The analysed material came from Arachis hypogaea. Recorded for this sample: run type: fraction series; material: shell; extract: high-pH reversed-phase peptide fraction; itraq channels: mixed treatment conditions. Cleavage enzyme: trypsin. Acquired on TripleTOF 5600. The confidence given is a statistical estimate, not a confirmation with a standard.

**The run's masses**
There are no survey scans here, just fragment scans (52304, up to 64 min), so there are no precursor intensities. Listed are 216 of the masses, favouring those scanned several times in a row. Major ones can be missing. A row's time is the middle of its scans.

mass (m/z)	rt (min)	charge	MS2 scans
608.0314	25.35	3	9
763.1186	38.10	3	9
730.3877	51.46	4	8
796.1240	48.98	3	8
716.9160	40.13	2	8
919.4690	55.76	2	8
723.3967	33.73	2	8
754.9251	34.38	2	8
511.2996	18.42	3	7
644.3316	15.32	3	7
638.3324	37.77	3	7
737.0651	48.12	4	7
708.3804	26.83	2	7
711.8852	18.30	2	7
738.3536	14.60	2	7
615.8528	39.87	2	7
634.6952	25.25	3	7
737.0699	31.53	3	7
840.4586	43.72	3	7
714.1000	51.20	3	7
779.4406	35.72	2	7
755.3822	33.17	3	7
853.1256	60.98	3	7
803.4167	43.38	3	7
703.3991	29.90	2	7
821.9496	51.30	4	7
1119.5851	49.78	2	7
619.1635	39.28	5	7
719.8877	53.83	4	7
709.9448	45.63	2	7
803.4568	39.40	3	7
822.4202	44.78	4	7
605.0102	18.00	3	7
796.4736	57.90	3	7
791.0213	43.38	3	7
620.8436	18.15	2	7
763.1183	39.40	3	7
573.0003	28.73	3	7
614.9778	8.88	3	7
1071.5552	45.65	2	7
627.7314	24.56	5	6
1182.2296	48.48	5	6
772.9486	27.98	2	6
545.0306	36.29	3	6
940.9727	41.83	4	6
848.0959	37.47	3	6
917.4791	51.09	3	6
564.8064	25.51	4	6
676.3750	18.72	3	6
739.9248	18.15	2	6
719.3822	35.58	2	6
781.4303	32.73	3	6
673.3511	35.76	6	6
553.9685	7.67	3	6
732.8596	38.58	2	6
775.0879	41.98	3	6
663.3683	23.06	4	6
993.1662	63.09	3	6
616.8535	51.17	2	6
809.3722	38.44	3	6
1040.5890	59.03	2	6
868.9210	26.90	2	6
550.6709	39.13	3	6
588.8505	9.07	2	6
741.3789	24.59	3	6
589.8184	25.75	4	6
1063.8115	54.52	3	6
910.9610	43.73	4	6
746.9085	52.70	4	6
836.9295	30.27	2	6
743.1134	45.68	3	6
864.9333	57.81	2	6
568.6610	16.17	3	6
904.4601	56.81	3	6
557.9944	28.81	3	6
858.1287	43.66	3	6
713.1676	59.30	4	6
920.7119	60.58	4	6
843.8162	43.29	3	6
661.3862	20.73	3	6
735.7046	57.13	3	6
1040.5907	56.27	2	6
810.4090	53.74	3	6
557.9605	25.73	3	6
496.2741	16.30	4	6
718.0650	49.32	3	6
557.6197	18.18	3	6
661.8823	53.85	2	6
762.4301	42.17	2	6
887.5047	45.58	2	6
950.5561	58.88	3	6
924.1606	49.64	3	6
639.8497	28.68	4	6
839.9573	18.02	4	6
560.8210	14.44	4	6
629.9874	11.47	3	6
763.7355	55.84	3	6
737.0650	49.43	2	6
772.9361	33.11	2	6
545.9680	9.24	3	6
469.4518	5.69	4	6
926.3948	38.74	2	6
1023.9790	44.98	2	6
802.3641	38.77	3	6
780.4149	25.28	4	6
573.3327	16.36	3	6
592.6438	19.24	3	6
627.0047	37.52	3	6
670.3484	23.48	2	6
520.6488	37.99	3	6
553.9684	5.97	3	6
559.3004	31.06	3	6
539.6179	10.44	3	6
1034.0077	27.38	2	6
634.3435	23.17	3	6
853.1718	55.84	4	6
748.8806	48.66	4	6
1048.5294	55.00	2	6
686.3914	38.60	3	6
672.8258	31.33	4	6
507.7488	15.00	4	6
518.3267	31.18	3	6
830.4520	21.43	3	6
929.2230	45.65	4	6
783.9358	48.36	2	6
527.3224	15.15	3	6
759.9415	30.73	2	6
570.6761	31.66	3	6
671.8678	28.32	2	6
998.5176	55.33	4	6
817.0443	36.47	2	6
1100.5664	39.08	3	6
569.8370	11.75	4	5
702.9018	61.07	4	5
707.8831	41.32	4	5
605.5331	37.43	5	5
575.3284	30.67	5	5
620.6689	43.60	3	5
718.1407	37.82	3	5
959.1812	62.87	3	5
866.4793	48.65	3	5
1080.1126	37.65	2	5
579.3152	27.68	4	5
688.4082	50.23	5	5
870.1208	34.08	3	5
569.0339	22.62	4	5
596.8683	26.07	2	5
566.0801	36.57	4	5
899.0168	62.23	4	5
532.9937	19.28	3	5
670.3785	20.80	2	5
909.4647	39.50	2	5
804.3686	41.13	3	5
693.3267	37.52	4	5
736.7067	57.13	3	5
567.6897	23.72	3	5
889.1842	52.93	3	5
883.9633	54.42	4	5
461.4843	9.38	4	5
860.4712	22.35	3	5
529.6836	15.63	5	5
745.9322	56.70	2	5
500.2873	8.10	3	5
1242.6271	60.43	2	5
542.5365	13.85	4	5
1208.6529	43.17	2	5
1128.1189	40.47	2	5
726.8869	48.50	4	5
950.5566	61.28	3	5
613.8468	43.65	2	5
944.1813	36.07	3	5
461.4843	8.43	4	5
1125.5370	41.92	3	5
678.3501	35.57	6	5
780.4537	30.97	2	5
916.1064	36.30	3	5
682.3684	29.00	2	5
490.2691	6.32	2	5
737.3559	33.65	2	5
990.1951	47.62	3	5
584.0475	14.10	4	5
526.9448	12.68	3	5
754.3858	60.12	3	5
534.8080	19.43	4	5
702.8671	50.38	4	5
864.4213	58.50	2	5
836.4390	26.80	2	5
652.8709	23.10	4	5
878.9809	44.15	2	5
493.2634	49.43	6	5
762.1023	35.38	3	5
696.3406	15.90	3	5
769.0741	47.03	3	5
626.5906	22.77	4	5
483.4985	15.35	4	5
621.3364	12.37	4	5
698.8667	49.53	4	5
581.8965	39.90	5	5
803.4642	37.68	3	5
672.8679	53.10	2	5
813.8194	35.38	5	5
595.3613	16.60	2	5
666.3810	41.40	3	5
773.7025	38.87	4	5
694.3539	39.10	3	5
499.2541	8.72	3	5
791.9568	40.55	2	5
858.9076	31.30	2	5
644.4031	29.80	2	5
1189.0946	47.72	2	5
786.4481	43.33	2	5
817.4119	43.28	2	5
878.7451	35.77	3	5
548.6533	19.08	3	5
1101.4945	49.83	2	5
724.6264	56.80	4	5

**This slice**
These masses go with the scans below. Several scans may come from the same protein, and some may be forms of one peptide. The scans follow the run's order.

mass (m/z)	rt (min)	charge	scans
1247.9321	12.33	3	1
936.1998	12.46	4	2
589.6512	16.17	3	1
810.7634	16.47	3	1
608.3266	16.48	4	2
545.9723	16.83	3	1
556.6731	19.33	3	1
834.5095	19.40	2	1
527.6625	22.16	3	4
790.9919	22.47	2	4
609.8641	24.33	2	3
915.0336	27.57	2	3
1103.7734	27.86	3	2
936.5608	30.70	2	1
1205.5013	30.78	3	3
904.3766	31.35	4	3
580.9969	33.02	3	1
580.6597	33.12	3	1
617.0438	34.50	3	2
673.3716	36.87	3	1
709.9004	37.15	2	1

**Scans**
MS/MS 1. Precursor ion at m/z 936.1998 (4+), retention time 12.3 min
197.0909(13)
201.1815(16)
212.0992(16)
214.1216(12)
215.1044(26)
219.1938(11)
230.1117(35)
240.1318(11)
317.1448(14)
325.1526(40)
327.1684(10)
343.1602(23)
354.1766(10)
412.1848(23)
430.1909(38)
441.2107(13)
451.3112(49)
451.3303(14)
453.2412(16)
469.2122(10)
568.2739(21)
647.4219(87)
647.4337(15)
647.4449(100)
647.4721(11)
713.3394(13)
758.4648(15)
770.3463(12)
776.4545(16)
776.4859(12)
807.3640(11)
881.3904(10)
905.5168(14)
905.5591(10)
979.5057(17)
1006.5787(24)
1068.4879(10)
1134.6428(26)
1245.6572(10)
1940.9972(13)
Assigned peaks: b2-H2O (197.09), b2 (215.10), internal-TQ (230.11), internal-TQS (317.14), b3-H2O (325.15), internal-PTQ (327.17), b3 (343.16), internal-PAAN (354.18), b4-H2O (412.18), b4 (430.19), internal-PTQN (441.21), y1 (451.31), internal-PAANVD (568.27), y3 (647.44), y4-H2O (758.46), y4 (776.49), y5 (905.52), y16 2+ (979.51), y6 (1006.58), y8 (1134.64), y9-NH3 (1245.66), y16-NH3 (1941.00)
Peptide candidates:
1) [Acetyl]-ATQSPTQNQNQGAESAEPAANVDQQGATEEPVK[iTRAQ8plex]: probable

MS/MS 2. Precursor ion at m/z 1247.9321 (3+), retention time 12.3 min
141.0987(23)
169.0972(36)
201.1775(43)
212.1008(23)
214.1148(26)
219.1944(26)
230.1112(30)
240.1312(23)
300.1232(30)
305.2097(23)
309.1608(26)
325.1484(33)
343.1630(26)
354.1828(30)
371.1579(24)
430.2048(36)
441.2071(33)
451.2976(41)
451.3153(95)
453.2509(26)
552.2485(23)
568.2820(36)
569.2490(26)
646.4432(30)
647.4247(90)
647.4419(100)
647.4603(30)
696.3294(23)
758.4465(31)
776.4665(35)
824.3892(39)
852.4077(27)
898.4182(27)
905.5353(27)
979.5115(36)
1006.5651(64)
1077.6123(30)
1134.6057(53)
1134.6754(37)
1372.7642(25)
The same neutral mass as scan 1, at another charge and at about the same time. Recurring here: scan 1's b3, y1, y3, y5, y6 and y16 2+.
Assigned peaks: b3-H2O (325.15), b3 (343.16), internal-PTQN (441.21), y1 (451.32), y3 (647.44), y4 (776.47), y5 (905.54), y16 2+ (979.51), y6 (1006.57), y7 (1077.61), y10-H2O (1372.76)
Peptide candidates:
1) [Acetyl]-ATQSPTQNQNQGAESAEPAANVDQQGATEEPVK[iTRAQ8plex]: probable

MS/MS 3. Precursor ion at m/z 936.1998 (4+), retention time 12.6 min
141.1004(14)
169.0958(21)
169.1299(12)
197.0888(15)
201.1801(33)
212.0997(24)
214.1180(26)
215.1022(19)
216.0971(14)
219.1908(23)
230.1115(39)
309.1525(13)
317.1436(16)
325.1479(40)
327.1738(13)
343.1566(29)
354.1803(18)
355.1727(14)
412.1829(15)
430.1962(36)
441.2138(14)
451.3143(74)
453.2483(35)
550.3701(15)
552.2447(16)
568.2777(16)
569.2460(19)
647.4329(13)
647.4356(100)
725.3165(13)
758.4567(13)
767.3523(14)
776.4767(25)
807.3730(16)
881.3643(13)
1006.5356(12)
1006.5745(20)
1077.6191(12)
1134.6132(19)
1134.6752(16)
The same precursor as scan 1 and at about the same time. Recurring here: that scan's b2, b3, b4, y1, y3, y4 and y6.
Assigned peaks: internal-PA-CO (141.10), internal-PA (169.10), b2-H2O (197.09), internal-TQ-H2O (212.10), internal-NV (214.12), b2 (215.10), internal-QS (216.10), internal-TQ (230.11), internal-TQS (317.14), b3-H2O (325.15), b3 (343.16), b4-H2O (412.18), b4 (430.20), y1 (451.31), y3 (647.44), y4-H2O (758.46), y4 (776.48), y6 (1006.57), y7 (1077.62), y8 (1134.61)
Peptide candidates:
1) [Acetyl]-ATQSPTQNQNQGAESAEPAANVDQQGATEEPVK[iTRAQ8plex]: probable

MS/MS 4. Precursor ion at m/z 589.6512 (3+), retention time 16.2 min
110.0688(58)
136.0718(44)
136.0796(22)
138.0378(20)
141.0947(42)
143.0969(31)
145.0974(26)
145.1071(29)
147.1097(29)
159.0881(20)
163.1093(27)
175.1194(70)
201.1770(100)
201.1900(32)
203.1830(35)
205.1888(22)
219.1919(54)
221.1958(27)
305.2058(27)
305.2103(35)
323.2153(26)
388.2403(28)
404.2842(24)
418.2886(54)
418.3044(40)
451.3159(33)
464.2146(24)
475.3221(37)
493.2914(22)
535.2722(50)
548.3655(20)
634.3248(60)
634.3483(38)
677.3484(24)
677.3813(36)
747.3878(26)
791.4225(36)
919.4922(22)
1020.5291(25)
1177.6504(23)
Assigned peaks: y1 (175.12), b1 (418.30), b2 (475.32), y5 (535.27), y6 (634.32), b4 (677.38), b5 (791.42), b6 (919.49), b7 (1020.53)
Peptide candidates:
1) [iTRAQ8plex]-LGSDNQTIVAGTMR: secure

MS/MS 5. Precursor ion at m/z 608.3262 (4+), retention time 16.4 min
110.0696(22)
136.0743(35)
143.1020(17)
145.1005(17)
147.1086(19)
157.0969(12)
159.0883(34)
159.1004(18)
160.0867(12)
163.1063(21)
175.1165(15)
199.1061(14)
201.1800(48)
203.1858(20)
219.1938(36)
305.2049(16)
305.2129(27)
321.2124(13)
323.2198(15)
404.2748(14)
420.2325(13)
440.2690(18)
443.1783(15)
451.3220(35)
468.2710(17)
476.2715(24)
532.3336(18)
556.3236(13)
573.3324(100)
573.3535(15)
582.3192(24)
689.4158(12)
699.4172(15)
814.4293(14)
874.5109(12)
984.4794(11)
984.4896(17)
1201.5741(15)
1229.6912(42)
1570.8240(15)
Assigned peaks: immonium Y (136.07), immonium W (159.09), y1 (175.12), a1 (440.27), b1 (468.27), y4 (476.27), y5 (573.33), b2 (582.32), y10 (1201.57), b5 (1229.69), b8 (1570.82)
Peptide candidates:
1) [iTRAQ8plex]-YNNTK[iTRAQ8plex]PEDTWPTISR: probable

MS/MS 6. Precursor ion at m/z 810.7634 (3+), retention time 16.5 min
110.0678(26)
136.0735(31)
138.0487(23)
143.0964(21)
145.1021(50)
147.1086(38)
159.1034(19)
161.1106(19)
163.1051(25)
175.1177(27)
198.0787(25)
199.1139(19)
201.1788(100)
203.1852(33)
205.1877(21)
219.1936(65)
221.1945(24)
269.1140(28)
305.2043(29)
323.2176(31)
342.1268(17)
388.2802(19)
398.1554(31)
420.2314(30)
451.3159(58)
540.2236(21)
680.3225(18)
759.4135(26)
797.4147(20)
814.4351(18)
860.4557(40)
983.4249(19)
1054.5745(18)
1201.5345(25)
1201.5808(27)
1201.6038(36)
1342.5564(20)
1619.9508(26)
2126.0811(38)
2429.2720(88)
Assigned peaks: immonium Y (136.07), y1 (175.12), y6 (759.41), b4 (797.41), y7 (860.46), y10 (1201.58)
Peptide candidates:
1) [iTRAQ8plex]-YNNTK[iTRAQ8plex]PEDTWPTISR: probable

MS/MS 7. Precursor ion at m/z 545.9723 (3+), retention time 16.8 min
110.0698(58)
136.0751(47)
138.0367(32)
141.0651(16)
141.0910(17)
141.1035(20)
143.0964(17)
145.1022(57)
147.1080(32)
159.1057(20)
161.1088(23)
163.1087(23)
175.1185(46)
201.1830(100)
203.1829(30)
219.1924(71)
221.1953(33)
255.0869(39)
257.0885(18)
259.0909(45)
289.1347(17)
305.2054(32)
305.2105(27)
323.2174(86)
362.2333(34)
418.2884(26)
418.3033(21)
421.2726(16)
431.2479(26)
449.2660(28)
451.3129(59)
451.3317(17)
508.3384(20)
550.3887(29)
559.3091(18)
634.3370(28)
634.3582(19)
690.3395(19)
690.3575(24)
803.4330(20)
Assigned peaks: y1 (175.12), y2-NH3 (289.13), tag ion (305.21), b2-NH3 (559.31), y6 (690.36), y7 (803.43)
Peptide candidates:
1) [iTRAQ8plex]-RDGVTLGEVVMR: probable

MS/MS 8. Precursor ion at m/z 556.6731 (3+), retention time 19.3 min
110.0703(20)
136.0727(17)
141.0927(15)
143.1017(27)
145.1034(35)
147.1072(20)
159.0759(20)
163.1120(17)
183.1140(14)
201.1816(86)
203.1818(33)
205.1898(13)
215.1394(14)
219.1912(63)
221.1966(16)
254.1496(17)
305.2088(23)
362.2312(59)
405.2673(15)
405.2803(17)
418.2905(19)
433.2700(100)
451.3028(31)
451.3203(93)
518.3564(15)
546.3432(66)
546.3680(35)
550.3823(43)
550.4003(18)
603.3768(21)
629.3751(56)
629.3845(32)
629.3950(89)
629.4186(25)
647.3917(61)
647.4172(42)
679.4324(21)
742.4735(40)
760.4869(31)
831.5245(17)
Assigned peaks: internal-AS (159.08), internal-LT (215.14), b1 (362.23), a2 (405.28), b2 (433.27), y1 (451.32), a3 (518.36), y2 (550.38), b4-H2O (629.40), b4 (647.39), y3 (679.43), b5-H2O (742.47), b5 (760.49), b6 (831.52)
Peptide candidates:
1) [iTRAQ8plex]-GALTLASAEVK[iTRAQ8plex]: secure

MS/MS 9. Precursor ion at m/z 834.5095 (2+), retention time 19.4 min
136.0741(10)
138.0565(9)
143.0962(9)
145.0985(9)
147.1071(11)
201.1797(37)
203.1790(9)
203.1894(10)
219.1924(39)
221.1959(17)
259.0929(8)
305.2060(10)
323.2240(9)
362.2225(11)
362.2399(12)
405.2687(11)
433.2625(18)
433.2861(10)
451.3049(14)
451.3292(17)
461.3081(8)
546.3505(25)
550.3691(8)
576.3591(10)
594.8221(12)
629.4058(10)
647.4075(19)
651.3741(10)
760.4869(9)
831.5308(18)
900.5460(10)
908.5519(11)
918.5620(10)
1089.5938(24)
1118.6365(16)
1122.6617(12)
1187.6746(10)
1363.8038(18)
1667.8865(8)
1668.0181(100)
The same neutral mass as scan 8, at another charge and at about the same time. Recurring here: that scan's b1, b4, b5, b6 and y1.
Assigned peaks: b1 (362.24), a2 (405.27), y1 (451.33), b3 (546.35), b4-H2O (629.41), b4 (647.41), b5 (760.49), b6 (831.53), b7-H2O (900.55), y6 (908.55), b7 (918.56), b9 (1118.64), y8 (1122.66), precursor (1668.02)
Peptide candidates:
1) [iTRAQ8plex]-GALTLASAEVK[iTRAQ8plex]: secure

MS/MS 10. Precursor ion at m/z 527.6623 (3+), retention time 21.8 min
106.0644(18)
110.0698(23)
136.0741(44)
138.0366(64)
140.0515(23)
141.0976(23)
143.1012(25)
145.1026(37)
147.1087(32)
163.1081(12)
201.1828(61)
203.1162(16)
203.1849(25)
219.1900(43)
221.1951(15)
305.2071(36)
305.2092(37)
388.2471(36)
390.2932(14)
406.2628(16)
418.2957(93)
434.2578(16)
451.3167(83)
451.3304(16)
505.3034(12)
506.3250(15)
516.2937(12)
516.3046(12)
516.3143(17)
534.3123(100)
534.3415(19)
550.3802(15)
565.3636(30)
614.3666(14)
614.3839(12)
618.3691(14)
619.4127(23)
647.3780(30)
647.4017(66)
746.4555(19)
Assigned peaks: tag ion (305.21), b1 (406.26), y1 (451.32), a2 (506.33), b2-H2O (516.30), b2 (534.31), y2 (550.38), a3 (619.41), b3 (647.40)
Peptide candidates:
1) [iTRAQ8plex]-TQLVVDAVK[iTRAQ8plex]: secure

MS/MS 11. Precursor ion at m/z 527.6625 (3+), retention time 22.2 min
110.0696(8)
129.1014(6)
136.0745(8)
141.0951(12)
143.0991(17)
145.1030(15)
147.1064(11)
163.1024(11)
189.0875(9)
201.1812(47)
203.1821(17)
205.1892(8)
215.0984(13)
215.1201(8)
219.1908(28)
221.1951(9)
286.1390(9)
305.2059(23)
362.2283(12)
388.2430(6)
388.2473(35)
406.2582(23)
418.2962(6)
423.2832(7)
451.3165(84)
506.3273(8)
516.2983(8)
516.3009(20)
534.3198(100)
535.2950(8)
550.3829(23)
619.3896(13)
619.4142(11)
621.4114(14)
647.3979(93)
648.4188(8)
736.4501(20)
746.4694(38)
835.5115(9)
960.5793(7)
The same precursor as scan 10 and at about the same time. Recurring here: scan 10's b1, b2, b3, y1 and y2.
Assigned peaks: internal-VDA (286.14), b1 (406.26), y1 (451.32), a2 (506.33), b2-H2O (516.30), b2 (534.32), y2 (550.38), a3 (619.41), y3 (621.41), b3 (647.40), y4 (736.45), b4 (746.47), y5 (835.51), b6 (960.58)
Peptide candidates:
1) [iTRAQ8plex]-TQLVVDAVK[iTRAQ8plex]: secure

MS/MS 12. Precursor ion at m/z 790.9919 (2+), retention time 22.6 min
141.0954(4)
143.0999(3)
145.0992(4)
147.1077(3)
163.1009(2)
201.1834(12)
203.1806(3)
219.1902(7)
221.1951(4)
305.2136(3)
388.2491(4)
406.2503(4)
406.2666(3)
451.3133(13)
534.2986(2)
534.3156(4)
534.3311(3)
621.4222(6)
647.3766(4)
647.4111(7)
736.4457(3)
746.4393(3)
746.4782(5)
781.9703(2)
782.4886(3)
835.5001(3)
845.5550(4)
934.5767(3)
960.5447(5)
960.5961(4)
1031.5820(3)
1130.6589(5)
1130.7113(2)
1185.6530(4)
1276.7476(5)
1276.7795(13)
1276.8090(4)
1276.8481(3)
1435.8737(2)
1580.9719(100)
The same neutral mass as scan 11, in a different charge state and at about the same time. Recurring here: scan 11's b1, b2, b3, b4, y1, y3 and y4.
Assigned peaks: tag ion (305.21), b1 (406.27), y1 (451.31), b2 (534.32), y3 (621.42), b3 (647.41), y4 (736.45), b4 (746.48), precursor-NH3 2+ (782.49), b5 (845.56), y6 (934.58), b8 (1130.66), precursor (1580.97)
Peptide candidates:
1) [iTRAQ8plex]-TQLVVDAVK[iTRAQ8plex]: secure

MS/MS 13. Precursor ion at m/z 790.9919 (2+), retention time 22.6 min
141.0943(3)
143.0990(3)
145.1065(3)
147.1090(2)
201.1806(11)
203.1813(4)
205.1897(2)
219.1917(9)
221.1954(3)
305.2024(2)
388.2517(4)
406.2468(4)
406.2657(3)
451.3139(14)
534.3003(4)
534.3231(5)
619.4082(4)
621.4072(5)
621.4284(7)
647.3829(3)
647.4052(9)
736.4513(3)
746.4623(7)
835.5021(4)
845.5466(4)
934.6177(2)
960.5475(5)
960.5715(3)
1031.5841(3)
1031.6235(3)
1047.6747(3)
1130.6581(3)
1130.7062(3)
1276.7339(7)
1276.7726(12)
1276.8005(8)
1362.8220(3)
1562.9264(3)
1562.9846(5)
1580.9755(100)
Same precursor as scan 12 and at about the same time. Shared peaks include that scan's b2, b3, b4, b5, b8, y1, y3 and y4.
Assigned peaks: b1 (406.27), y1 (451.31), b2 (534.32), a3 (619.41), y3 (621.43), b3 (647.41), y4 (736.45), b4 (746.46), b5 (845.55), b6 (960.57), b7 (1031.62), y7 (1047.67), b8 (1130.66)
Peptide candidates:
1) [iTRAQ8plex]-TQLVVDAVK[iTRAQ8plex]: secure

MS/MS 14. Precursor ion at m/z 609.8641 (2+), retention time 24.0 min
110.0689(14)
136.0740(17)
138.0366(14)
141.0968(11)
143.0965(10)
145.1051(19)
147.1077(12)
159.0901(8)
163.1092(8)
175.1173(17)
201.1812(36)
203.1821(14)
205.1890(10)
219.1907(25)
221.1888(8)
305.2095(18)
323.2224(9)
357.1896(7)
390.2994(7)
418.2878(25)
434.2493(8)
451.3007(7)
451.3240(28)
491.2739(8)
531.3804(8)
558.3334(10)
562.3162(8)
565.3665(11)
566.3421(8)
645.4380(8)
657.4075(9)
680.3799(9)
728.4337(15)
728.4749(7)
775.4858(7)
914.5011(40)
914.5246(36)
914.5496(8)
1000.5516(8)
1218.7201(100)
Assigned peaks: immonium W (159.09), y1 (175.12), y3-NH3 (357.19), y5 (558.33), y6 (657.41), y7 (728.43), precursor (1218.72)
Peptide candidates:
1) [iTRAQ8plex]-WAVLAAQR: probable

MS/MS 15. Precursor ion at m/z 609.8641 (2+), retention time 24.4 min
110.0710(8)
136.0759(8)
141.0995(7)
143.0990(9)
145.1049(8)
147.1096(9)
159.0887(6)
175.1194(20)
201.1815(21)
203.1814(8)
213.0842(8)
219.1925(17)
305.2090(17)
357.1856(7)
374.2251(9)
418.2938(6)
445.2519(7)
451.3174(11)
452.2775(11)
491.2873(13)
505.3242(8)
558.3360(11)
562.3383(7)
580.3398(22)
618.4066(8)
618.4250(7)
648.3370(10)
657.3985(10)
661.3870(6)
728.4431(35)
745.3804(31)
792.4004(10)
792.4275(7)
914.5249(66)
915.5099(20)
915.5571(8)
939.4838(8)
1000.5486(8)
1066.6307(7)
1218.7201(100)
Same precursor as scan 14 and at about the same time. Recurring here: that scan's y1, y5, y6 and y7.
Assigned peaks: y1 (175.12), y3-NH3 (357.19), y4 (445.25), b1 (491.29), y5 (558.34), b2 (562.34), y6 (657.40), b3 (661.39), y7 (728.44), precursor (1218.72)
Peptide candidates:
1) [iTRAQ8plex]-WAVLAAQR: secure

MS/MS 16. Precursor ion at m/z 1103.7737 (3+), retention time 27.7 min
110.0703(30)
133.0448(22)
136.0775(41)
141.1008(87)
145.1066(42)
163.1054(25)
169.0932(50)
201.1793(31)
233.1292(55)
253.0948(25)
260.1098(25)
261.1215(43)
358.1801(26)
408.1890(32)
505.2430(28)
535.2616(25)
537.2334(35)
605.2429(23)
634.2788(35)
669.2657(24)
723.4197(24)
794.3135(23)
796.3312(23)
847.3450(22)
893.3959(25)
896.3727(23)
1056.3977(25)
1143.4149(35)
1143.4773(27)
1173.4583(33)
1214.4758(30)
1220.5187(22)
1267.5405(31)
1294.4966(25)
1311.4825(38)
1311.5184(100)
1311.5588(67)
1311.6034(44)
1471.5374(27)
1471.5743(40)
Assigned peaks: immonium H (110.07), immonium Y (136.08), a2 (141.10), internal-PYF (408.19), internal-PPYF (505.24), y4 (535.26), internal-PYFE (537.23), internal-PPYFEC[Carbamidomethyl] (794.31), internal-PYFEC[Carbamidomethyl]V (796.33), b7-H2O (847.35), y7 (896.37), y8 (1056.40), y9 (1143.41), y19 2+ (1173.46), y10 (1214.48), y11-NH3 (1294.50), y11 (1311.52), y12 (1471.54)
Peptide candidates:
1) APPYFEC[Carbamidomethyl]VC[Carbamidomethyl]VDTFDHC[Carbamidomethyl]PASC[Carbamidomethyl]NSC[Carbamidomethyl]VC[Carbamidomethyl]TR: probable

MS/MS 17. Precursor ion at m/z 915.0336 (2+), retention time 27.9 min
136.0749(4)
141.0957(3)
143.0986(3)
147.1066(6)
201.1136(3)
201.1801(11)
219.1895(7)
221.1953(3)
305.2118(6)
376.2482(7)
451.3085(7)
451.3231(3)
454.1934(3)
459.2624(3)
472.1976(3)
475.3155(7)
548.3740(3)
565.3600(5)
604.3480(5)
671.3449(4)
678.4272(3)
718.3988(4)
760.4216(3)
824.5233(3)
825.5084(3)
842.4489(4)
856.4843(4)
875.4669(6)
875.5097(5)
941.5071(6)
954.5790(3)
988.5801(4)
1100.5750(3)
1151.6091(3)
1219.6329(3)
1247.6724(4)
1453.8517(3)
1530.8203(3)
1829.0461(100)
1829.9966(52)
Assigned peaks: immonium Y (136.07), tag ion (305.21), b1 (376.25), y1 (451.32), b2 (475.32), y3 (565.36), y9-H2O 2+ (604.35), y11-H2O 2+ (718.40), b6 (875.47), y6 (954.58), b7 (988.58), b8 (1151.61), precursor (1829.05)
Peptide candidates:
1) [iTRAQ8plex]-AVEGVDIYLGGK[iTRAQ8plex]: secure

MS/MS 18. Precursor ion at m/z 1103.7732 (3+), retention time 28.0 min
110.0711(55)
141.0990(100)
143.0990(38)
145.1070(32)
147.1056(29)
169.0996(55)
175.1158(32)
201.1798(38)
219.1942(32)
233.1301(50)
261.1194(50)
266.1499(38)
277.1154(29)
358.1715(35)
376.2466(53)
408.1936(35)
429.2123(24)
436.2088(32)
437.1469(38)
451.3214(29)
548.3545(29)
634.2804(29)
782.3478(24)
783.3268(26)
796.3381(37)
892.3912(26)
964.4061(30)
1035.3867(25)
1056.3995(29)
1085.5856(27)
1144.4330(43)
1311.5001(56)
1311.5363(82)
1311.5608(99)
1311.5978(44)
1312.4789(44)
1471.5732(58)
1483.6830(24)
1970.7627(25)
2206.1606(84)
Assigned peaks: immonium H (110.07), b2 (169.10), y1 (175.12), b3 (266.15), internal-PYF (408.19), b4 (429.21), internal-FEC[Carbamidomethyl] (437.15), internal-PYFEC[Carbamidomethyl]V (796.34), b8 (964.41), y17-NH3 2+ (1035.39), y8 (1056.40), y11 (1311.54), y12 (1471.57)
Peptide candidates:
1) APPYFEC[Carbamidomethyl]VC[Carbamidomethyl]VDTFDHC[Carbamidomethyl]PASC[Carbamidomethyl]NSC[Carbamidomethyl]VC[Carbamidomethyl]TR: probable

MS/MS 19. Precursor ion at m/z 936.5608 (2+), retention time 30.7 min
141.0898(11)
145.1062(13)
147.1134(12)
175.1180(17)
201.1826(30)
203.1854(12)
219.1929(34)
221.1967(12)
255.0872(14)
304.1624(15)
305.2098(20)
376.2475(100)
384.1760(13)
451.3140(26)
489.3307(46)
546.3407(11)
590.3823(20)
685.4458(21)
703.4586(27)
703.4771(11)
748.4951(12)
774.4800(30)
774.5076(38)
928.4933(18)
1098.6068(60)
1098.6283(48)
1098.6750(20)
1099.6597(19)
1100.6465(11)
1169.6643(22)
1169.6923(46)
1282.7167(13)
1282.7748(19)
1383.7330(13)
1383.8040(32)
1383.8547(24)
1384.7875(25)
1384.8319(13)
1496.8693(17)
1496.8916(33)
Assigned peaks: y1 (175.12), tag ion (305.21), b1 (376.25), b2 (489.33), b3 (590.38), b4-H2O (685.45), b4 (703.46), b5 (774.51), y11 (1098.63), y12 (1169.66), y14 (1383.80), y15 (1496.87)
Peptide candidates:
1) [iTRAQ8plex]-AITLAPNATIVAVASR: probable

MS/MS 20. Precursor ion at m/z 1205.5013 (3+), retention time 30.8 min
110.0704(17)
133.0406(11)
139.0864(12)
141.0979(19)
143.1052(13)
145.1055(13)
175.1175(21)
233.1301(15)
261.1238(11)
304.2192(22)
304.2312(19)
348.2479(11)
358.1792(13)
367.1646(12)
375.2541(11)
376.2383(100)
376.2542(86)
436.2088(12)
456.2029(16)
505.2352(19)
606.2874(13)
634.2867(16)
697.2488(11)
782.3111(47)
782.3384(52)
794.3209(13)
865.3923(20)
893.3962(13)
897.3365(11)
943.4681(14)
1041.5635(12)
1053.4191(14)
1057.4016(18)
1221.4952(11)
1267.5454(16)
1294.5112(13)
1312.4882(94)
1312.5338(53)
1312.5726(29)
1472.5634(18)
Assigned peaks: immonium H (110.07), y1 (175.12), internal-PPY (358.18), b1 (376.25), y3 (436.21), y6 (782.34), y8 (1057.40), y11-H2O (1294.51), y11 (1312.53), y12 (1472.56)
Peptide candidates:
1) [iTRAQ8plex]-APPYFEC[Carbamidomethyl]VC[Carbamidomethyl]VDTFDHC[Carbamidomethyl]PASC[Carbamidomethyl]N[Deamidated]SC[Carbamidomethyl]VC[Carbamidomethyl]TR: uncertain

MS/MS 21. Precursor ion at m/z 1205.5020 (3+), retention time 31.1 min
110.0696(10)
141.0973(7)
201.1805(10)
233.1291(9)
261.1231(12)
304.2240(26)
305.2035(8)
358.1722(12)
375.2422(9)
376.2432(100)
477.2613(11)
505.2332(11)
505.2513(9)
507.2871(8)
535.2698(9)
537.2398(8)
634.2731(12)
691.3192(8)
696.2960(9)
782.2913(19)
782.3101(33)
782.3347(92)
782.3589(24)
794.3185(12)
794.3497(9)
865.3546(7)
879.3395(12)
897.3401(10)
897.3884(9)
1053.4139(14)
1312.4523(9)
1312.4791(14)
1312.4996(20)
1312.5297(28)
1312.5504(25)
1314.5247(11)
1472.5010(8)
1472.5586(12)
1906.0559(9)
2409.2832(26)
Assigned peaks: immonium H (110.07), b1 (376.24), y4 (535.27), y6 (782.33), internal-PPYFEC[Carbamidomethyl] (794.32), y7-H2O (879.34), y7 (897.34), y11 (1312.50), y12 (1472.56)
Peptide candidates:
1) [iTRAQ8plex]-APPYFEC[Carbamidomethyl]VC[Carbamidomethyl]VDTFDHC[Carbamidomethyl]PASC[Carbamidomethyl]N[Deamidated]SC[Carbamidomethyl]VC[Carbamidomethyl]TR: uncertain

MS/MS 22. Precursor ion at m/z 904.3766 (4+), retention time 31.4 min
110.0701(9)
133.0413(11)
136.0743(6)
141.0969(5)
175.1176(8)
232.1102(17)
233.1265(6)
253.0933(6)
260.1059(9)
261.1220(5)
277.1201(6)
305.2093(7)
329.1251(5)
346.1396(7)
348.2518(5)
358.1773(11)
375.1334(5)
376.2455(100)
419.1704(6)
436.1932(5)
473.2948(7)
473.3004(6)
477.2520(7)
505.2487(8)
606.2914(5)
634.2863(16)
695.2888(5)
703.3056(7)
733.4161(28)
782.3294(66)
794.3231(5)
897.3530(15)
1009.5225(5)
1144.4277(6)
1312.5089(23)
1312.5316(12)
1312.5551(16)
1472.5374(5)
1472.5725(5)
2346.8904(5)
Assigned peaks: immonium H (110.07), immonium C(cam) (133.04), immonium Y (136.07), y1 (175.12), internal-C[Carbamidomethyl]V-CO (232.11), internal-PY-CO (233.13), internal-DH (253.09), internal-C[Carbamidomethyl]V (260.11), internal-PY (261.12), tag ion (305.21), internal-C[Carbamidomethyl]PA (329.13), a1 (348.25), internal-PPY (358.18), internal-C[Carbamidomethyl]VD (375.13), b1 (376.25), y3-NH3 (419.17), y3 (436.19), b2 (473.30), internal-PPYFE (634.29), y5 (695.29), b4 (733.42), y6 (782.33), y7 (897.35), b6 (1009.52), y9 (1144.43), y11 (1312.51), y12 (1472.54), y19 (2346.89)
Peptide candidates:
1) [iTRAQ8plex]-APPYFEC[Carbamidomethyl]VC[Carbamidomethyl]VDTFDHC[Carbamidomethyl]PASC[Carbamidomethyl]N[Deamidated]SC[Carbamidomethyl]VC[Carbamidomethyl]TR: secure

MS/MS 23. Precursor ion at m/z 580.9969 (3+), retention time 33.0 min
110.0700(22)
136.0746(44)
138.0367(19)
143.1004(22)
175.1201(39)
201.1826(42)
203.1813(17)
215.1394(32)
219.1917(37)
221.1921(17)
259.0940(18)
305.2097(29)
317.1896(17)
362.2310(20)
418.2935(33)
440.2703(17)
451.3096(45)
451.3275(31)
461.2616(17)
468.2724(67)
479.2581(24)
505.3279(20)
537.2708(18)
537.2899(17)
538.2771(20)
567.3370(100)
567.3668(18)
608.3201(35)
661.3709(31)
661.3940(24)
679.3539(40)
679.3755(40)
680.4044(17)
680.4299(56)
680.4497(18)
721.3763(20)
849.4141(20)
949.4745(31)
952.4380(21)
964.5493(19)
Assigned peaks: y1 (175.12), b2-H2O (461.26), b4-H2O (661.37), y6 (721.38), y7 (849.41)
Peptide candidates:
1) [iTRAQ8plex]-SSVTVLQNLTSMR at M+1: uncertain

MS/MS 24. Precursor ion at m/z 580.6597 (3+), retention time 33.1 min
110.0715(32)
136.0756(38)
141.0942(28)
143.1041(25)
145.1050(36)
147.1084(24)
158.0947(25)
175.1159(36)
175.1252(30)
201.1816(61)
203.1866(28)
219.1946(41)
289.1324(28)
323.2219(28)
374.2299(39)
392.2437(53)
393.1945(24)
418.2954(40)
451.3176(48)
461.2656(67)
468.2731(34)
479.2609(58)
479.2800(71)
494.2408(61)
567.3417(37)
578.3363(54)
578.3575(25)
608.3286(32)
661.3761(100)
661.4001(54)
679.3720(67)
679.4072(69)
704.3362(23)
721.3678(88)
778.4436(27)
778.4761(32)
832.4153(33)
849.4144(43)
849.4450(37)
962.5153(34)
Assigned peaks: y1-NH3 (158.09), y1 (175.12), y2-NH3 (289.13), b1 (392.24), y3 (393.19), b2-H2O (461.27), b2 (479.28), y4 (494.24), b3 (578.34), b4-H2O (661.38), y6-NH3 (704.34), y6 (721.37), b5 (778.48), y7 (849.41), y8 (962.52)
Peptide candidates:
1) [iTRAQ8plex]-SSVTVLQNLTSMR: secure

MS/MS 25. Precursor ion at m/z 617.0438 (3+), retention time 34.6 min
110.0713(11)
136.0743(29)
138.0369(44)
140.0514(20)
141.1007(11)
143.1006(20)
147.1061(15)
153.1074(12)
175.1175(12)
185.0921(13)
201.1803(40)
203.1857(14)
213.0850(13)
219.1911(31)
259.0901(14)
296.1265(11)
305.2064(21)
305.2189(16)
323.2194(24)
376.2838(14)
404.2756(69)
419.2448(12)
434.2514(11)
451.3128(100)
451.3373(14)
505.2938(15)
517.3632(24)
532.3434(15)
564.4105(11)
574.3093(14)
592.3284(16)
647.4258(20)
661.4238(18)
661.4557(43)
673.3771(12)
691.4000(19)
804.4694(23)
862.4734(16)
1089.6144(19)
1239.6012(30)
Assigned peaks: b1 (434.25), y1 (451.31), b2 (505.29), y2 (564.41), b3-H2O (574.31), b3 (592.33), y3 (661.46), b4-H2O (673.38), b4 (691.40), b5 (804.47), b8 (1089.61)
Peptide candidates:
1) [iTRAQ8plex]-EASVLLGDVPLK[iTRAQ8plex]: secure

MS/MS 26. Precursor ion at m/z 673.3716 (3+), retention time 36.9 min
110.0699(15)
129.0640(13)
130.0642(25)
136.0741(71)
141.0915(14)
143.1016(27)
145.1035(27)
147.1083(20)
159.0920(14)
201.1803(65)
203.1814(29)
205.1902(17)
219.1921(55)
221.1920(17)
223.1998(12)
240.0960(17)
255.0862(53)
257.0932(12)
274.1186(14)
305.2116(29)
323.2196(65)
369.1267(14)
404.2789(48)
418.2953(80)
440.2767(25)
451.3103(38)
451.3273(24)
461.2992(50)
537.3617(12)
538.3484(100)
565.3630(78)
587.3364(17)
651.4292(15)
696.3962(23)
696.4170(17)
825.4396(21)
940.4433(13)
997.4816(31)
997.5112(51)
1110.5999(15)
Assigned peaks: tag ion (305.21), b1 (418.30), y1 (451.31), a2 (537.36), y2 (538.35), b2 (565.36), y3 (651.43), b3 (696.40), b4 (825.44), b6 (997.51), b7 (1110.60)
Peptide candidates:
1) [iTRAQ8plex]-LFMEN[Deamidated]GIEQLSK[iTRAQ8plex]: probable

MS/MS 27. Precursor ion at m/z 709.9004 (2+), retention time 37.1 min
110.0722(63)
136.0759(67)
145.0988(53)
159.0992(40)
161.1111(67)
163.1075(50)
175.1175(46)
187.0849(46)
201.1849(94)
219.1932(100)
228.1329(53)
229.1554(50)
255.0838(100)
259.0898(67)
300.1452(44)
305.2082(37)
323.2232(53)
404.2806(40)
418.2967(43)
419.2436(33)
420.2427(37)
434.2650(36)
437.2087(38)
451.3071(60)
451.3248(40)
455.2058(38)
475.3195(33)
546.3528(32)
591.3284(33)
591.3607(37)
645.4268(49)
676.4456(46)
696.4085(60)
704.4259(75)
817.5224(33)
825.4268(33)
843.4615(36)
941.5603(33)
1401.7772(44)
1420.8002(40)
Assigned peaks: none
Peptide candidates: no confident match

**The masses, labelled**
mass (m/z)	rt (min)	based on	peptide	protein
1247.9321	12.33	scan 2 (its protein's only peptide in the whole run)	[Acetyl]-ATQSPTQNQNQGAESAEPAANVDQQGATEEPVK[iTRAQ8plex]	Peroxisomal membrane protein PEX14 (A0A445EPS2) (rests on one peptide)
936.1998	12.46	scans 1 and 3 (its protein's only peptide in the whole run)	[Acetyl]-ATQSPTQNQNQGAESAEPAANVDQQGATEEPVK[iTRAQ8plex]	Peroxisomal membrane protein PEX14 (A0A445EPS2) (rests on one peptide)
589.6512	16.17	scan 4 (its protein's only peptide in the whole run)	[iTRAQ8plex]-LGSDNQTIVAGTMR	diphthine methyl ester synthase (A0A445AYJ1) (rests on one peptide)
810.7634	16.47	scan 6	[iTRAQ8plex]-YNNTK[iTRAQ8plex]PEDTWPTISR	Uncharacterized protein (A0A445CYG4)
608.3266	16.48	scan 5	[iTRAQ8plex]-YNNTK[iTRAQ8plex]PEDTWPTISR	Uncharacterized protein (A0A445CYG4)
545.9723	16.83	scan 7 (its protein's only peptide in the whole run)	[iTRAQ8plex]-RDGVTLGEVVMR	Acyl-activating enzyme 5, peroxisomal (A0A445C6T5) (rests on one peptide)
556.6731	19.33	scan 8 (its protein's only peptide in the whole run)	[iTRAQ8plex]-GALTLASAEVK[iTRAQ8plex]	Uncharacterized protein (A0A445EU15) (rests on one peptide)
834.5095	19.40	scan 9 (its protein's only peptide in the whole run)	[iTRAQ8plex]-GALTLASAEVK[iTRAQ8plex]	Uncharacterized protein (A0A445EU15) (rests on one peptide)
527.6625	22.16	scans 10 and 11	[iTRAQ8plex]-TQLVVDAVK[iTRAQ8plex]	Uncharacterized protein (A0A445CYG4)
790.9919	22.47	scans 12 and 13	[iTRAQ8plex]-TQLVVDAVK[iTRAQ8plex]	Uncharacterized protein (A0A445CYG4)
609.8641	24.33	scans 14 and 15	[iTRAQ8plex]-WAVLAAQR	Uncharacterized protein (A0A445CYG4)
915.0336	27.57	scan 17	[iTRAQ8plex]-AVEGVDIYLGGK[iTRAQ8plex]	Ferredoxin--nitrite reductase, chloroplastic (A0A444X377)
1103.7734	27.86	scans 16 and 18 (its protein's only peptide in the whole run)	APPYFEC[Carbamidomethyl]VC[Carbamidomethyl]VDTFDHC[Carbamidomethyl]PASC[Carbamidomethyl]NSC[Carbamidomethyl]VC[Carbamidomethyl]TR	Bowman-Birk type proteinase inhibitor A-II (P01066) (rests on one peptide)
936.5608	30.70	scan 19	[iTRAQ8plex]-AITLAPNATIVAVASR	a variant or close relative of Uncharacterized protein (A0A445CYG4)
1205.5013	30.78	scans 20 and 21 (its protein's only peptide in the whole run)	[iTRAQ8plex]-APPYFEC[Carbamidomethyl]VC[Carbamidomethyl]VDTFDHC[Carbamidomethyl]PASC[Carbamidomethyl]N[Deamidated]SC[Carbamidomethyl]VC[Carbamidomethyl]TR (uncertain)	Bowman-Birk type proteinase inhibitor A-II (P01066), if the peptide is right (rests on one peptide)
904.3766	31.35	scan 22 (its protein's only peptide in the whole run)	[iTRAQ8plex]-APPYFEC[Carbamidomethyl]VC[Carbamidomethyl]VDTFDHC[Carbamidomethyl]PASC[Carbamidomethyl]N[Deamidated]SC[Carbamidomethyl]VC[Carbamidomethyl]TR	Bowman-Birk type proteinase inhibitor A-II (P01066) (rests on one peptide)
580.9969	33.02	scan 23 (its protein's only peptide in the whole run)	[iTRAQ8plex]-SSVTVLQNLTSMR at M+1 (only a guess)	CDK5RAP3-like protein (A0A445ED64), if the peptide is right (rests on one peptide)
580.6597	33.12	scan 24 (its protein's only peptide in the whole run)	[iTRAQ8plex]-SSVTVLQNLTSMR	CDK5RAP3-like protein (A0A445ED64) (rests on one peptide)
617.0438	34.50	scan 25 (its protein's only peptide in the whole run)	[iTRAQ8plex]-EASVLLGDVPLK[iTRAQ8plex]	Uncharacterized protein (A0A444ZC06) (rests on one peptide)
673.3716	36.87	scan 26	[iTRAQ8plex]-LFMEN[Deamidated]GIEQLSK[iTRAQ8plex]	Ferredoxin--nitrite reductase, chloroplastic (A0A444X377)
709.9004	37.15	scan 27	unknown	-

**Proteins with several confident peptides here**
- Scans 5, 6, 10, 11, 12, 13, 14, 15 and 19: 4 peptides of Uncharacterized protein (Ahy_A05g021779, A0A445CYG4) or of its close relatives.
- Scans 17 and 26: 2 peptides of Ferredoxin--nitrite reductase, chloroplastic (Ahy_B10g103087, A0A444X377). These scans cover residues 90-101 and 539-550 of its 594 residues.